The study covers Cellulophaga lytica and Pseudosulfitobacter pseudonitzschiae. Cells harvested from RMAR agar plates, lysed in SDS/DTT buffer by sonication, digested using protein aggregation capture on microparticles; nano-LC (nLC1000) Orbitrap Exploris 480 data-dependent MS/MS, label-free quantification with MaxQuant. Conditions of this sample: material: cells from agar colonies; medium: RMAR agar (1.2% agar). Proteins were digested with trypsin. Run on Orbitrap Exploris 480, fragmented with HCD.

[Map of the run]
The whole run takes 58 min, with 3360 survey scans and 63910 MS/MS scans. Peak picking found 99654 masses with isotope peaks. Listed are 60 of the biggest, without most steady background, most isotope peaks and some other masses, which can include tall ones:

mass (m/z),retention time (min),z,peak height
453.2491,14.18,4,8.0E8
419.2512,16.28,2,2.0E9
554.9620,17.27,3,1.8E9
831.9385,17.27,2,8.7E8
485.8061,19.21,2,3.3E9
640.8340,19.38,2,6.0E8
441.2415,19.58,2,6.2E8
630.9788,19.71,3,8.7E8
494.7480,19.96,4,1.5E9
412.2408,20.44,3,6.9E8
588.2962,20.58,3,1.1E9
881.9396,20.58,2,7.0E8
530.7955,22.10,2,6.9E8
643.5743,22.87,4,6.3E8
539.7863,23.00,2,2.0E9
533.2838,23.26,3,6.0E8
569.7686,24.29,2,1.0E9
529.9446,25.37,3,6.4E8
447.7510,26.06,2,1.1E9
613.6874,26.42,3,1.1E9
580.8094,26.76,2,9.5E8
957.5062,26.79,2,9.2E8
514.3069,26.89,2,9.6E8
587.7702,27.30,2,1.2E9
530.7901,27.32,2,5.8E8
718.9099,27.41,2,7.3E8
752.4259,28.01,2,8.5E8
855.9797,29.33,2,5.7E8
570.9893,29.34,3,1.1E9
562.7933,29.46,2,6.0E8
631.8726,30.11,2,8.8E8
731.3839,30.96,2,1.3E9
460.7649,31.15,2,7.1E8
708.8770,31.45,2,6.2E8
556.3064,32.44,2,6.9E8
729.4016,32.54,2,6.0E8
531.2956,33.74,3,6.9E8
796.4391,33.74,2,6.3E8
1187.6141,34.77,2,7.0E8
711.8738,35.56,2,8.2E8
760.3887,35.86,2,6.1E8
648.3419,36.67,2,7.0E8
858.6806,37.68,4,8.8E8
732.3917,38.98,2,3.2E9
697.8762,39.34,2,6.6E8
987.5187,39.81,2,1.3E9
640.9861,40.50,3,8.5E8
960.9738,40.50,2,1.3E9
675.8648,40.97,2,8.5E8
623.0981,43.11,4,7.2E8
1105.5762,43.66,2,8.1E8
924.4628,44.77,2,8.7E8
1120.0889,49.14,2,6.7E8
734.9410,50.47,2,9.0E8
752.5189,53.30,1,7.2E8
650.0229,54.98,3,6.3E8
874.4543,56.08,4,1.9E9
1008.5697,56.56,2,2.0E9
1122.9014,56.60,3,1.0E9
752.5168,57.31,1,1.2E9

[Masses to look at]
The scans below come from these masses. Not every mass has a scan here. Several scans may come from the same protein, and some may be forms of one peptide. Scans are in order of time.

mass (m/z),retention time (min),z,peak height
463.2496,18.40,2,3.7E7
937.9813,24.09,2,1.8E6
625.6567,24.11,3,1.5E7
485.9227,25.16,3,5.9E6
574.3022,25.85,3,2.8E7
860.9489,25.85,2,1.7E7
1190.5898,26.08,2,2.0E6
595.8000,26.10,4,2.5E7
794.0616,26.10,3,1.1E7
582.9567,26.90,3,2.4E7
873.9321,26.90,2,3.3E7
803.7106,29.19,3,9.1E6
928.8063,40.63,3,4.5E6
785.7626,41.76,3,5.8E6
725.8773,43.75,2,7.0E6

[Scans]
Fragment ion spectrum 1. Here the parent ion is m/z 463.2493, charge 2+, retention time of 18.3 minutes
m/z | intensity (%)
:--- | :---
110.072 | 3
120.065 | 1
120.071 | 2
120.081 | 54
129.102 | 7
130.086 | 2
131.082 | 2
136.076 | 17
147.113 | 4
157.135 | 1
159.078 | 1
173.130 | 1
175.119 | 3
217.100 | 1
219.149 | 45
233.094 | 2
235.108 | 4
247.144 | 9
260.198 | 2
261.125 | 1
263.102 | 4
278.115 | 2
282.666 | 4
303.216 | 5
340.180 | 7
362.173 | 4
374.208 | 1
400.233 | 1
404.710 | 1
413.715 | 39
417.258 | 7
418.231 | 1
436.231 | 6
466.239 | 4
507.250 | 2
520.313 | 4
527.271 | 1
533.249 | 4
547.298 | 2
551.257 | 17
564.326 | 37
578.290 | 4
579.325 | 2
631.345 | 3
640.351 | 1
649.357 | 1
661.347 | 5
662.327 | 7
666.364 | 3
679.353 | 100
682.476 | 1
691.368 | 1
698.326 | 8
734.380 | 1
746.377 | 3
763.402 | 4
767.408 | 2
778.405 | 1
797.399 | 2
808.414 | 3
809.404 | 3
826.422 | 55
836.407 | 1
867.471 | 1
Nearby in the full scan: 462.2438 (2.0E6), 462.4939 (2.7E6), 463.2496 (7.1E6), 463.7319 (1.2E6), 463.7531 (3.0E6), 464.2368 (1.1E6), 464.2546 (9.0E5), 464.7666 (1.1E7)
Suggested sequence: VFDFNRK [0.99]
Ions assigned: 120.081 = imm(F), 129.102 = y1-H2O, 130.086 = y1-NH3, 147.113 = y1, 219.149 = a2, 235.108 = int(FD-CO), 247.144 = b2, 263.102 = int(FD), 282.666 = y4++, 303.216 = y2, 340.180 = y5++, 362.173 = b3, 400.233 = y3-NH3, 404.710 = y6-H2O++, 413.715 = y6++, 417.258 = y3, 533.249 = int(DFNR), 547.298 = y4-NH3, 564.326 = y4, 661.347 = y5-H2O, 662.327 = y5-NH3, 679.353 = y5, 808.414 = y6-H2O, 826.422 = y6

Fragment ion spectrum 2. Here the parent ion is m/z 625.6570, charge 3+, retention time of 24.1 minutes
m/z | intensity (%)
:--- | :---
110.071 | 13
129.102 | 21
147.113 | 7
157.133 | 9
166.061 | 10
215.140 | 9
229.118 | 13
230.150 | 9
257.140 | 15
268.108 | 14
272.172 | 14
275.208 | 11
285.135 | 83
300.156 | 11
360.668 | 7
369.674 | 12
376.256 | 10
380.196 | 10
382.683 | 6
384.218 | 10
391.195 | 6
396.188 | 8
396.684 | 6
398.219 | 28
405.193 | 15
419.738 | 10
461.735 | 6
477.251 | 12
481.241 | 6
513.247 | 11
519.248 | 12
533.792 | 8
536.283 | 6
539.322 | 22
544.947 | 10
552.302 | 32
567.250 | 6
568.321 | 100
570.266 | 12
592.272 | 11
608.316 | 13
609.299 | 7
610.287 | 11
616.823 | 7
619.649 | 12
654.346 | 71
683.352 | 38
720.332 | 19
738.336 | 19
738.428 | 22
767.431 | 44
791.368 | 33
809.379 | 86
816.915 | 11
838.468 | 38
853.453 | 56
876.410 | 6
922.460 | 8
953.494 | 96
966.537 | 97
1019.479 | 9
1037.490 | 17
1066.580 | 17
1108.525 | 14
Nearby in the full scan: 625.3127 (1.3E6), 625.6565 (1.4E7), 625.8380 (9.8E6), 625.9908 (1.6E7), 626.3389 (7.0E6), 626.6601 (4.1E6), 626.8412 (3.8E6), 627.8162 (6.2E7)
Suggested sequence: ELHTEQALDAIDYTKK [0.99]
Ions assigned: 110.071 = imm(H), 129.102 = y1-H2O, 147.113 = y1, 215.140 = a2, 229.118 = int(LD), 230.150 = int(TK), 275.208 = y2, 300.156 = int(ALD), 360.668 = b6-H2O++, 369.674 = b6++, 376.256 = y3, 380.196 = b3, 384.218 = y6++, 396.188 = b7-H2O++, 396.684 = b7-NH3++, 405.193 = b7++, 419.738 = y7++, 461.735 = b8++, 477.251 = y8++, 481.241 = b4, 519.248 = b9++, 533.792 = y9++, 539.322 = y4, 544.947 = y14+++, 592.272 = b5-H2O, 610.287 = b5, 619.649 = precursor-H2O+++, 654.346 = y5, 720.332 = b6-H2O, 738.336 = b6, 767.431 = y6, 791.368 = b7-H2O, 809.379 = b7, 816.915 = y14++, 838.468 = y7, 922.460 = b8, 953.494 = y8, 1019.479 = b9-H2O, 1037.490 = b9, 1066.580 = y9, 1108.525 = b10
Probable second peptide in the scan: FHLDGIPPAQR, charge 2, m/z 625.84; its peaks: 285.135 = b2, 398.219 = b3, 513.247 = b4, 568.321 = y5, 570.266 = b5, 683.352 = b6, 738.428 = y7, 853.453 = y8, 966.537 = y9

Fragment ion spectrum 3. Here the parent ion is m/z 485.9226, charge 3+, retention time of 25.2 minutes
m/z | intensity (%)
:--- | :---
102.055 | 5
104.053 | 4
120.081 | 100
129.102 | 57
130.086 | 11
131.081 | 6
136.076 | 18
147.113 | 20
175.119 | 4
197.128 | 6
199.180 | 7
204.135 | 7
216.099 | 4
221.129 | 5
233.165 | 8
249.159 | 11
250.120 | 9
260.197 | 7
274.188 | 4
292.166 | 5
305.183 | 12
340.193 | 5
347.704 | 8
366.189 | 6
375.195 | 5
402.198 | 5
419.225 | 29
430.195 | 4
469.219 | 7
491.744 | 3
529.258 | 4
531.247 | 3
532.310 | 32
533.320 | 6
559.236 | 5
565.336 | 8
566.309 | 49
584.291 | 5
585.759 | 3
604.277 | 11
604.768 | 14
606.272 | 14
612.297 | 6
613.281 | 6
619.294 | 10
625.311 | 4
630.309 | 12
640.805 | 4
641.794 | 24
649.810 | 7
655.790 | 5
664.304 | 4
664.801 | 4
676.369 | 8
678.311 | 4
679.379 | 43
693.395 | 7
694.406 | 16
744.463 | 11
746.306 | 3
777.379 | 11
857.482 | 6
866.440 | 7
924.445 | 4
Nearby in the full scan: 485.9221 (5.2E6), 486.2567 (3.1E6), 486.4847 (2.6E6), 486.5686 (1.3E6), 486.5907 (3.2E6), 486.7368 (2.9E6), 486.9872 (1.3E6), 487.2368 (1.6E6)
Suggested sequence: VKEGDTFFINTGK [0.99]
Ions assigned: 102.055 = imm(E), 120.081 = imm(F), 129.102 = y1-H2O, 130.086 = y1-NH3, 147.113 = y1, 204.135 = y2, 216.099 = int(NT), 305.183 = y3, 340.193 = y6++, 402.198 = y4-NH3, 419.225 = y4, 430.195 = int(KEGD), 529.258 = b5, 532.310 = y5, 612.297 = b6-H2O, 613.281 = b6-NH3, 630.309 = b6, 679.379 = y6, 777.379 = b7, 924.445 = b8

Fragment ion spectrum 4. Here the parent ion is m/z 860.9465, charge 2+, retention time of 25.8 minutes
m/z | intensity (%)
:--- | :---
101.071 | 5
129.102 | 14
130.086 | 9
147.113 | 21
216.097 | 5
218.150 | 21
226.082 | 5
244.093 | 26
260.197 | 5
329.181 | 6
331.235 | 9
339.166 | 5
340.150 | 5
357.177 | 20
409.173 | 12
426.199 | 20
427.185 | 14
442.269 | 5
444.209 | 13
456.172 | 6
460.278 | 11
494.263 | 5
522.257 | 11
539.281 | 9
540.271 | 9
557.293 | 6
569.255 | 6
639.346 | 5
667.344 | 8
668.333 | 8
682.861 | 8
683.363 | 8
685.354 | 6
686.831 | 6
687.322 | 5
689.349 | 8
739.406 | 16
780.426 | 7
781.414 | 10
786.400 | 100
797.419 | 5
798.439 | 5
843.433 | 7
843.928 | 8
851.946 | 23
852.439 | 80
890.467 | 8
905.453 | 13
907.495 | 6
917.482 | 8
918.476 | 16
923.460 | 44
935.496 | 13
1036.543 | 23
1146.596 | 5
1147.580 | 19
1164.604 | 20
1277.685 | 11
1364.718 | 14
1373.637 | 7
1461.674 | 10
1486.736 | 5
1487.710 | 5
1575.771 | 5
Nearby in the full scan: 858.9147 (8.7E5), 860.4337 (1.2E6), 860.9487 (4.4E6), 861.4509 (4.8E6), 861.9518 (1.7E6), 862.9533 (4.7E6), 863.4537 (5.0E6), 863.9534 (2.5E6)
Suggested sequence: QDLSIQLHPNDELAK [0.99]
Ions assigned: 101.071 = a1, 129.102 = y1-H2O, 130.086 = y1-NH3, 147.113 = y1, 216.097 = a2, 218.150 = y2, 226.082 = b2-H2O, 244.093 = b2, 329.181 = a3, 331.235 = y3, 339.166 = b3-H2O, 340.150 = b3-NH3, 357.177 = b3, 426.199 = b4-H2O, 427.185 = b4-NH3, 442.269 = y4-H2O, 444.209 = b4, 456.172 = int(PNDE), 460.278 = y4, 539.281 = b5-H2O, 540.271 = b5-NH3, 557.293 = b5, 569.255 = int(PNDEL), 639.346 = y11++, 667.344 = b6-H2O, 668.333 = b6-NH3, 682.861 = y12++, 683.363 = y12++ iso1, 685.354 = b6, 686.831 = b12-H2O++, 687.322 = b12-NH3++, 689.349 = y6, 739.406 = y13++, 780.426 = b7-H2O, 781.414 = b7-NH3, 786.400 = y7, 798.439 = b7, 851.946 = precursor-H2O++, 852.439 = precursor-NH3++, 905.453 = y8-H2O, 907.495 = a8, 917.482 = b8-H2O, 918.476 = b8-NH3, 923.460 = y8, 935.496 = b8, 1036.543 = y9, 1146.596 = b10, 1147.580 = y10-NH3, 1164.604 = y10, 1277.685 = y11, 1364.718 = y12, 1373.637 = b12-NH3

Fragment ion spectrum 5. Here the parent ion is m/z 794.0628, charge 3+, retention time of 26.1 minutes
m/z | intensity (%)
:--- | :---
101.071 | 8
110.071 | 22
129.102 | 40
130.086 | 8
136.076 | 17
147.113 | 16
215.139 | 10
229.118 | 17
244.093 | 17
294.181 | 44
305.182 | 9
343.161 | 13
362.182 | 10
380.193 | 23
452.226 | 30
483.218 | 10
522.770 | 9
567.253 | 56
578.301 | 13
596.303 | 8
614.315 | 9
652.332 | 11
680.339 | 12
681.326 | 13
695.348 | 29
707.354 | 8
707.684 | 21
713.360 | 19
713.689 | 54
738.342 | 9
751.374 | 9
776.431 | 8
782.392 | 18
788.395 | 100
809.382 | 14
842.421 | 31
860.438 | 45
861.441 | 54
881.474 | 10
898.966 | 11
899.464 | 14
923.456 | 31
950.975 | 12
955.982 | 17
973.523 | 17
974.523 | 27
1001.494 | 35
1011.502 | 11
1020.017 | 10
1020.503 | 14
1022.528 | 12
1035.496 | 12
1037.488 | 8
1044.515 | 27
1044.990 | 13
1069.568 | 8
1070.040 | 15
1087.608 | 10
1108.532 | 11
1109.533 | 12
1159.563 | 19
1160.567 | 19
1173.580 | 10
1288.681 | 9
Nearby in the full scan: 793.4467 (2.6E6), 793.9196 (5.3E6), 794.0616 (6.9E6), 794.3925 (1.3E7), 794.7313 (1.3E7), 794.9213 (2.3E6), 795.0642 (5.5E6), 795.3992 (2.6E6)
Compared with scan 2, this peptide measures about 505.22 Da heavier. Recurring here: that scan's b3, b6, b7, b9, b10 and y1. Moved by the same mass: that scan's y3 to 881.474 (y7 here), y5 to 1159.563 (y9 here).
Suggested sequence: ELHTEQALDAIDYTKKDDFK [0.99]
Ions assigned: 101.071 = imm(Q), 110.071 = imm(H), 129.102 = y1-H2O, 130.086 = y1-NH3, 136.076 = imm(Y), 147.113 = y1, 215.139 = a2, 294.181 = y2, 362.182 = b3-H2O, 380.193 = b3, 522.770 = y8++, 652.332 = y5, 738.342 = b6, 809.382 = b7, 881.474 = y7, 1035.496 = b18-NH3++, 1037.488 = b9, 1108.532 = b10, 1109.533 = b10 iso1, 1159.563 = y9, 1160.567 = y9 iso1

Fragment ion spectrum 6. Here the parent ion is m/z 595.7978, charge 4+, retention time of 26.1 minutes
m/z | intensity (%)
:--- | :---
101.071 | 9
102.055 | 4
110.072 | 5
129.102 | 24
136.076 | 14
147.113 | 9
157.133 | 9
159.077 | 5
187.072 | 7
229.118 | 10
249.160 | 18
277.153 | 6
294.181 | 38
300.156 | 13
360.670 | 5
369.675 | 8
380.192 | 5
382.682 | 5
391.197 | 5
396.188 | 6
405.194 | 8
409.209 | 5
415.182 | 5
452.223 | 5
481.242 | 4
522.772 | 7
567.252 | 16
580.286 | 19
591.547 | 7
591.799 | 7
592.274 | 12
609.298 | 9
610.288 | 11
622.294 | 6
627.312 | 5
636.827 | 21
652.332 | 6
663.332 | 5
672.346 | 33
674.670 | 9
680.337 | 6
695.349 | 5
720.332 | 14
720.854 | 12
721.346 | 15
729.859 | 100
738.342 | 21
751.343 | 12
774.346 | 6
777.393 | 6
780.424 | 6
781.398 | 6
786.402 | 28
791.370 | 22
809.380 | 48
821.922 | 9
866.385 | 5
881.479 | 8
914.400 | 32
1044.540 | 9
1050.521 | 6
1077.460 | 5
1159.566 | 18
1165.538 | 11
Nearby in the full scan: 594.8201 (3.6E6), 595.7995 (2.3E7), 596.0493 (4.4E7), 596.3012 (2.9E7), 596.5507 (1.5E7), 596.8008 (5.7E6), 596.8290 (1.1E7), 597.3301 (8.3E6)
The same neutral mass as scan 5, at another charge and at about the same time. Recurring here: scan 5's b6, b7, y1, y2, y5, y7, y8++ and y9.
Suggested sequence: ELHTEQALDAIDYTKKDDFK [0.99]
Ions assigned: 101.071 = imm(Q), 102.055 = a1, 110.072 = imm(H), 129.102 = y1-H2O, 136.076 = imm(Y), 147.113 = y1, 159.077 = int(DA-CO), 187.072 = int(DA), 229.118 = int(LD), 277.153 = y2-NH3, 294.181 = y2, 300.156 = int(ALD), 360.670 = b6-H2O++, 369.675 = b6++, 380.192 = b3, 391.197 = y3-H2O, 396.188 = b7-H2O++, 405.194 = b7++, 409.209 = y3, 415.182 = int(DAID), 481.242 = b4, 522.772 = y8++, 580.286 = y9++, 591.547 = precursor-NH3++++, 591.799 = precursor-NH3++++ iso1, 592.274 = b5-H2O, 610.288 = b5, 636.827 = y10++, 652.332 = y5, 672.346 = y11++, 720.332 = b6-H2O, 720.854 = y12-H2O++, 721.346 = y12-NH3++, 729.859 = y12++, 738.342 = b6, 777.393 = y13-H2O++, 780.424 = y6, 786.402 = y13++, 791.370 = b7-H2O, 809.380 = b7, 821.922 = y14++, 881.479 = y7, 1044.540 = y8, 1159.566 = y9

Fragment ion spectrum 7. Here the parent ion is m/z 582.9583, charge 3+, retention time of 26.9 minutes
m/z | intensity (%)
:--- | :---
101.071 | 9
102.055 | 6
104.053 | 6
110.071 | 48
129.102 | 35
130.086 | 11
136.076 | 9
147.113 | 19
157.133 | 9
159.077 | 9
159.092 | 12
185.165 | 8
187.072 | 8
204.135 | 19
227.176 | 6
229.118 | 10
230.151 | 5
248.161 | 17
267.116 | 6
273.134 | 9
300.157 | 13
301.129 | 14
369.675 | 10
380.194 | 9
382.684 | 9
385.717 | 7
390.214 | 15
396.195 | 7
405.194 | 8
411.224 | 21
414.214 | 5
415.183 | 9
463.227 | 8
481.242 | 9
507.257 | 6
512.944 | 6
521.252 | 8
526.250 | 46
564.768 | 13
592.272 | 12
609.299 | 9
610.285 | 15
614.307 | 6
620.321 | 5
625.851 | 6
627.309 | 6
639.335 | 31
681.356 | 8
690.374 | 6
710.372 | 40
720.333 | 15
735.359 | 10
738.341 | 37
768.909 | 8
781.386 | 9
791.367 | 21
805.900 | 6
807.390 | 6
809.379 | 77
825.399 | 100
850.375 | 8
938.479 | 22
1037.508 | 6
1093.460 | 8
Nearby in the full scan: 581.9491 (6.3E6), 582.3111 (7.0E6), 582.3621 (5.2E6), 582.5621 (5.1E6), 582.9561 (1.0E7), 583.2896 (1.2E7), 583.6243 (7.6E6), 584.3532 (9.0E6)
Compared with scan 2, this peptide measures about 128.10 Da lighter. Shared peaks include that scan's b3, b4, b5, b6, b6++, b7, b7++ and y1. Shifted by that mass: that scan's y3 to 248.161 (y2 here), y4 to 411.224 (y3 here), y5 to 526.250 (y4 here), y6 to 639.335 (y5 here), y7 to 710.372 (y6 here).
Suggested sequence: ELHTEQALDAIDYTK [0.99]
Ions assigned: 101.071 = imm(Q), 102.055 = a1, 110.071 = imm(H), 129.102 = y1-H2O, 130.086 = y1-NH3, 136.076 = imm(Y), 147.113 = y1, 159.077 = int(DA-CO), 187.072 = int(DA), 229.118 = int(LD), 230.151 = y2-H2O, 248.161 = y2, 300.157 = int(ALD), 369.675 = b6++, 380.194 = b3, 405.194 = b7++, 411.224 = y3, 415.183 = int(DAID), 463.227 = b4-H2O, 481.242 = b4, 526.250 = y4, 592.272 = b5-H2O, 610.285 = b5, 639.335 = y5, 710.372 = y6, 720.333 = b6-H2O, 738.341 = b6, 781.386 = a7, 791.367 = b7-H2O, 807.390 = y7-H2O, 809.379 = b7, 825.399 = y7, 938.479 = y8

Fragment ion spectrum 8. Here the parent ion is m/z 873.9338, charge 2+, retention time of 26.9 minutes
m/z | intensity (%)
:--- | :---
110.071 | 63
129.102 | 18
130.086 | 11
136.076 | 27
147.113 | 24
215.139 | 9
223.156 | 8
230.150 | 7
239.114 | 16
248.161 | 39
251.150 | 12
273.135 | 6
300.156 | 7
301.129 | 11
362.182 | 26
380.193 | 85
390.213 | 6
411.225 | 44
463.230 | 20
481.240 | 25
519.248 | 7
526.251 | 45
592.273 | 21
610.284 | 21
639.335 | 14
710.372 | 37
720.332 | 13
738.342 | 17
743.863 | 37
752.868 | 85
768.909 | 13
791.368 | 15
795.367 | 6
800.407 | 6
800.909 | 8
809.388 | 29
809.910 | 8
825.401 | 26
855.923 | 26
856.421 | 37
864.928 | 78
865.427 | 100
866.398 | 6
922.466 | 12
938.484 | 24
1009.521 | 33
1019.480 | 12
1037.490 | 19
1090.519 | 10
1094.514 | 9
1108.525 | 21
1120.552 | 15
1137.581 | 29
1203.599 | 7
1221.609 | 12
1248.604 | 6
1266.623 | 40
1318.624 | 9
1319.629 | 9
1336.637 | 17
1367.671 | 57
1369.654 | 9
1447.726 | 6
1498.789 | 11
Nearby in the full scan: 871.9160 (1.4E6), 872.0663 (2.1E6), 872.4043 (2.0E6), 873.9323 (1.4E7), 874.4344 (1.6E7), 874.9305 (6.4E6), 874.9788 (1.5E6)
The same neutral mass as scan 7, in a different charge state and at about the same time. Recurring here: scan 7's y1, y2, y3, y4, y5, y6, y7 and y8.
Suggested sequence: ELHTEQALDAIDYTK [0.99]
Ions assigned: 110.071 = imm(H), 129.102 = y1-H2O, 130.086 = y1-NH3, 136.076 = imm(Y), 147.113 = y1, 215.139 = a2, 223.156 = int(LH-CO), 230.150 = y2-H2O, 239.114 = int(HT), 248.161 = y2, 251.150 = int(LH), 300.156 = int(ALD), 362.182 = b3-H2O, 380.193 = b3, 411.225 = y3, 463.230 = b4-H2O, 481.240 = b4, 519.248 = b9++, 526.251 = y4, 592.273 = b5-H2O, 610.284 = b5, 639.335 = y5, 710.372 = y6, 720.332 = b6-H2O, 738.342 = b6, 743.863 = y13-H2O++, 752.868 = y13++, 791.368 = b7-H2O, 800.407 = y14-H2O++, 800.909 = y14-H2O++ iso1, 825.401 = y7, 864.928 = precursor-H2O++, 865.427 = precursor-H2O++ iso1, 922.466 = b8, 938.484 = y8, 1009.521 = y9, 1019.480 = b9-H2O, 1037.490 = b9, 1090.519 = b10-H2O, 1108.525 = b10, 1120.552 = y10-NH3, 1137.581 = y10, 1203.599 = b11-H2O, 1221.609 = b11, 1248.604 = y11-H2O, 1266.623 = y11, 1318.624 = b12-H2O, 1319.629 = b12-H2O iso1, 1336.637 = b12, 1367.671 = y12

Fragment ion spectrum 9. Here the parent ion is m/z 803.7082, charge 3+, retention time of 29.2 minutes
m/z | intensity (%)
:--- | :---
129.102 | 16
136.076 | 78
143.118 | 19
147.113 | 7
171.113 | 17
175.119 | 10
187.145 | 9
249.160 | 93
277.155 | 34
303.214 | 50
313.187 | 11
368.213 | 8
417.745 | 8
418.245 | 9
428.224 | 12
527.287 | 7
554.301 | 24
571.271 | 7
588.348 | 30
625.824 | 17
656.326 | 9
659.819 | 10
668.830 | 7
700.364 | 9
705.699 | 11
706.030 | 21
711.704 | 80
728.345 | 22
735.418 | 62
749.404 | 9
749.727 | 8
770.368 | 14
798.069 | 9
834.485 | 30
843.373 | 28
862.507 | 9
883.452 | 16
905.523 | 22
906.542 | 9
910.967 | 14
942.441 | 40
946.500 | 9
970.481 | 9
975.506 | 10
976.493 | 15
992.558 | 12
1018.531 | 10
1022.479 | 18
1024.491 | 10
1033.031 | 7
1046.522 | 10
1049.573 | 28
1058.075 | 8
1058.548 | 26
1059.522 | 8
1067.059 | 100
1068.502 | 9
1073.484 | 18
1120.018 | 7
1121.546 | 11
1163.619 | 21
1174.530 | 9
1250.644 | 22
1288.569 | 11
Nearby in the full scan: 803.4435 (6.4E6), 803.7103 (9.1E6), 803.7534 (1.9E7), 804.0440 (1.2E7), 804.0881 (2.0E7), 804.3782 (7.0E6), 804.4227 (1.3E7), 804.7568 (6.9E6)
Suggested sequence: VAYSTEKNEVNTMVDC[+71.0371]PYFK [0.90]
Ions assigned: 129.102 = y1-H2O, 136.076 = imm(Y), 143.118 = a2, 147.113 = y1, 171.113 = b2, 277.155 = y2-NH3, 554.301 = y4, 659.819 = b12-H2O++, 668.830 = b12++, 728.345 = y5, 843.373 = y6, 942.441 = y7, 1022.479 = b9, 1073.484 = y8, 1120.018 = y18++, 1121.546 = b10, 1174.530 = y9, 1288.569 = y10
Probable second peptide in the scan: YLPSKDVENLSNGSAVFGLDKR, charge 3, m/z 803.75; its peaks: 175.119 = y1, 303.214 = y2, 418.245 = y3, 588.348 = y5, 735.418 = y6, 834.485 = y7, 905.523 = y8, 992.558 = y9, 1046.522 = b9, 1049.573 = y10, 1163.619 = y11, 1250.644 = y12

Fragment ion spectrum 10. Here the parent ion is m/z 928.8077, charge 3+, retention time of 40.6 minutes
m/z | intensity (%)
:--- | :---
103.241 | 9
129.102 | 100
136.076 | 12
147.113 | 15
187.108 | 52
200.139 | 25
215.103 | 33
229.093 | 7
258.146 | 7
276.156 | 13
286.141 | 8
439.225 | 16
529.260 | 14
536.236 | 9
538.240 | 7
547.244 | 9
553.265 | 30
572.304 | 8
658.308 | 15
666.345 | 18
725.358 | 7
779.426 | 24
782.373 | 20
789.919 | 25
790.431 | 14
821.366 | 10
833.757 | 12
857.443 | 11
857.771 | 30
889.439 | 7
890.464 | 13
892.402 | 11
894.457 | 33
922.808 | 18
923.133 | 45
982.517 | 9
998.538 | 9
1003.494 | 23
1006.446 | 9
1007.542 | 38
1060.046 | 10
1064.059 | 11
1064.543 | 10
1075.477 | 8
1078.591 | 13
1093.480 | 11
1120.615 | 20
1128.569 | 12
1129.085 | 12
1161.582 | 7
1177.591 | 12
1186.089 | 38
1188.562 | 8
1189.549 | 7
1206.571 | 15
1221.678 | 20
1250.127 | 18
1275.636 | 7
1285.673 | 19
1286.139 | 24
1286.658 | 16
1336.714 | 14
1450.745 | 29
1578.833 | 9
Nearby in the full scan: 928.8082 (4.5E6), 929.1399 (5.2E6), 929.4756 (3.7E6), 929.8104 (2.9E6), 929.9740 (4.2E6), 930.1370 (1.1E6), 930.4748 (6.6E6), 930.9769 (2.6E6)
Suggested sequence: DVAKDEYANSIKNDTLLDLLNYEK [0.99]
Ions assigned: 129.102 = y1-H2O, 136.076 = imm(Y), 147.113 = y1, 187.108 = a2, 200.139 = int(AK), 215.103 = b2, 258.146 = a3, 276.156 = y2, 286.141 = b3, 439.225 = y3, 529.260 = b5, 536.236 = y4-NH3, 538.240 = b10-H2O++, 547.244 = b10++, 553.265 = y4, 658.308 = b6, 666.345 = y5, 779.426 = y6, 782.373 = b14++, 789.919 = y13++, 821.366 = b7, 833.757 = y21+++, 857.443 = y22+++, 857.771 = y22+++ iso1, 889.439 = b16++, 890.464 = y23+++, 892.402 = b8, 894.457 = y7, 922.808 = precursor-H2O+++, 923.133 = precursor-NH3+++, 982.517 = y17++, 1003.494 = b18++, 1006.446 = b9, 1007.542 = y8, 1060.046 = b19++, 1064.059 = y18++, 1075.477 = b10-H2O, 1093.480 = b10, 1120.615 = y9, 1128.569 = y19++, 1177.591 = y20-NH3++, 1186.089 = y20++, 1188.562 = b11-H2O, 1189.549 = b11-NH3, 1206.571 = b11, 1221.678 = y10, 1250.127 = y21++, 1285.673 = y22++, 1336.714 = y11, 1450.745 = y12, 1578.833 = y13

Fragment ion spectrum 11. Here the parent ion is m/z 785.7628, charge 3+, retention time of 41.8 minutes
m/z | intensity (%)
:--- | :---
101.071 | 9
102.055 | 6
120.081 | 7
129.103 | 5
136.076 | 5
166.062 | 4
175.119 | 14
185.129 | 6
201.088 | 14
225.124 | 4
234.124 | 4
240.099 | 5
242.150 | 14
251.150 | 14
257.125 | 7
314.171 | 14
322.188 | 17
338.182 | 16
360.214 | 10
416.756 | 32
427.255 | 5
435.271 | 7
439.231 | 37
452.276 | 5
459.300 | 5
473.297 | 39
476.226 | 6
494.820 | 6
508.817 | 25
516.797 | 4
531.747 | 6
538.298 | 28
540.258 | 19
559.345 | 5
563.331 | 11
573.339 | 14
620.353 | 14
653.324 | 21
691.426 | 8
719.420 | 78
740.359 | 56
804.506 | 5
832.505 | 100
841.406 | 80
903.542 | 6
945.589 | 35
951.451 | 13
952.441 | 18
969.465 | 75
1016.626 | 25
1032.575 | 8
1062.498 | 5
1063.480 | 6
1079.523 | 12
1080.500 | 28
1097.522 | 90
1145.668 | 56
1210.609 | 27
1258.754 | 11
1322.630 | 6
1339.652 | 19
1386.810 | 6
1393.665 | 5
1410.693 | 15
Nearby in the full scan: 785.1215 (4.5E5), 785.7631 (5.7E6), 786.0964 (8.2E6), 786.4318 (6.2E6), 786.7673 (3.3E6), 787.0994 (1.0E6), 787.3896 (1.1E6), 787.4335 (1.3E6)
Suggested sequence: IHAIGAGVLLAEIQQTSDVTYR [0.99]
Ions assigned: 101.071 = imm(Q), 102.055 = imm(E), 136.076 = imm(Y), 175.119 = y1, 185.129 = int(AI), 201.088 = int(AE), 242.150 = int(IQ), 251.150 = b2, 257.125 = int(QQ), 314.171 = int(LAE), 322.188 = b3, 338.182 = y2, 360.214 = b8++, 416.756 = b9++, 427.255 = int(LLAE), 435.271 = b4, 439.231 = y3, 473.297 = b10++, 476.226 = y8-H2O++, 508.817 = b11++, 538.298 = y4, 540.258 = y9-H2O++, 563.331 = b6, 573.339 = b12++, 620.353 = b7, 653.324 = y5, 691.426 = a8, 719.420 = b8, 740.359 = y6, 804.506 = a9, 832.505 = b9, 841.406 = y7, 945.589 = b10, 951.451 = y8-H2O, 952.441 = y8-NH3, 969.465 = y8, 1016.626 = b11, 1079.523 = y9-H2O, 1080.500 = y9-NH3, 1097.522 = y9, 1145.668 = b12, 1210.609 = y10, 1258.754 = b13, 1322.630 = y11-NH3, 1339.652 = y11, 1386.810 = b14, 1393.665 = y12-NH3, 1410.693 = y12

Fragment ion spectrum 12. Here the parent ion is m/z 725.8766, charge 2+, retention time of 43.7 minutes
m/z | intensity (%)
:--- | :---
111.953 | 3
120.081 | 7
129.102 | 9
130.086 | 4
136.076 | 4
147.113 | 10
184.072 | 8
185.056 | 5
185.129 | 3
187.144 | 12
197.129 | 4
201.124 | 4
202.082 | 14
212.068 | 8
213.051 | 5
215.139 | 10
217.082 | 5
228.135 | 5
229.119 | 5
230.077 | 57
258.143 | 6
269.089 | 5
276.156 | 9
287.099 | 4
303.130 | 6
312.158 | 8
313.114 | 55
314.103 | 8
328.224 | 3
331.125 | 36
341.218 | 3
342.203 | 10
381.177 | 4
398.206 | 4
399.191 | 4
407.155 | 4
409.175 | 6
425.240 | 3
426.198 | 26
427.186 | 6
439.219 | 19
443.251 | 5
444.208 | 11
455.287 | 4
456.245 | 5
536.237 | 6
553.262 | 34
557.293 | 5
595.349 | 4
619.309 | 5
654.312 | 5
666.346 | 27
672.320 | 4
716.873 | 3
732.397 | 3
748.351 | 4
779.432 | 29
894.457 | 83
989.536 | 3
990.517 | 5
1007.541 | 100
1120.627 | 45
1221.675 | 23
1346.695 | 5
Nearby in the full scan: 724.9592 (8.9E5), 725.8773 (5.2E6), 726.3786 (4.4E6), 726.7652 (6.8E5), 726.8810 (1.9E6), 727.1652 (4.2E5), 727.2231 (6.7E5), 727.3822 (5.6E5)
Relative to scan 10, the neutral mass is about 1333.66 Da lighter. Recurring here: scan 10's y3, y4, y5, y6, y7, y8, y9 and y10.
Suggested sequence: NDTLLDLLNYEK [0.99]
Ions assigned: 129.102 = y1-H2O, 130.086 = y1-NH3, 136.076 = imm(Y), 147.113 = y1, 187.144 = int(TL-CO), 197.129 = int(TL-H2O), 201.124 = int(LD-CO), 202.082 = a2, 212.068 = b2-H2O, 213.051 = b2-NH3, 215.139 = int(TL), 217.082 = int(DT), 228.135 = int(LN), 229.119 = int(LD), 230.077 = b2, 258.143 = y2-H2O, 276.156 = y2, 303.130 = a3, 313.114 = b3-H2O, 328.224 = int(TLL), 331.125 = b3, 341.218 = int(LLN), 342.203 = int(LLD), 407.155 = int(NYE), 426.198 = b4-H2O, 427.186 = b4-NH3, 439.219 = y3, 443.251 = int(DTLL), 444.208 = b4, 455.287 = int(LLDL), 456.245 = int(DLLN), 536.237 = y4-NH3, 553.262 = y4, 557.293 = b5, 654.312 = b6-H2O, 666.346 = y5, 672.320 = b6, 716.873 = precursor-H2O++, 779.432 = y6, 894.457 = y7, 989.536 = y8-H2O, 990.517 = y8-NH3, 1007.541 = y8, 1120.627 = y9, 1221.675 = y10

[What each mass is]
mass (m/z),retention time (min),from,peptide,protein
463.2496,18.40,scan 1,VFDFNRK,Phosphohexomutase (F0RA17)
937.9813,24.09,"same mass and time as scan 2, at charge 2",ELHTEQALDAIDYTKK,Phosphohexomutase (F0RA17)
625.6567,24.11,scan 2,ELHTEQALDAIDYTKK,Phosphohexomutase (F0RA17)
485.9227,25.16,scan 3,VKEGDTFFINTGK,Phosphohexomutase (F0RA17)
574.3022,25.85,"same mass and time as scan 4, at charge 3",QDLSIQLHPNDELAK,Phosphohexomutase (F0RA17)
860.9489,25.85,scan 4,QDLSIQLHPNDELAK,Phosphohexomutase (F0RA17)
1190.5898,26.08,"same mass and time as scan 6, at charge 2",ELHTEQALDAIDYTKKDDFK,Phosphohexomutase (F0RA17)
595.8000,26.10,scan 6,ELHTEQALDAIDYTKKDDFK,Phosphohexomutase (F0RA17)
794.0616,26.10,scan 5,ELHTEQALDAIDYTKKDDFK,Phosphohexomutase (F0RA17)
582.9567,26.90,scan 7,ELHTEQALDAIDYTK,Phosphohexomutase (F0RA17)
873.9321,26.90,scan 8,ELHTEQALDAIDYTK,Phosphohexomutase (F0RA17)
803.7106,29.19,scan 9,VAYSTEKNEVNTMVDC[+71.0371]PYFK,Phosphohexomutase (F0RA17)
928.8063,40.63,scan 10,DVAKDEYANSIKNDTLLDLLNYEK,Phosphohexomutase (F0RA17)
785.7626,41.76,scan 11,IHAIGAGVLLAEIQQTSDVTYR,Phosphohexomutase (F0RA17)
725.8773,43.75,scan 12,NDTLLDLLNYEK,Phosphohexomutase (F0RA17)

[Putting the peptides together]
- Scans 1, 2, 3, 4, 5, 6, 7, 8, 9, 10, 11 and 12: 10 peptides of Phosphohexomutase (Celly_0511, F0RA17). These scans cover residues 94-108, 138-203 and 211-250 of its 320 residues.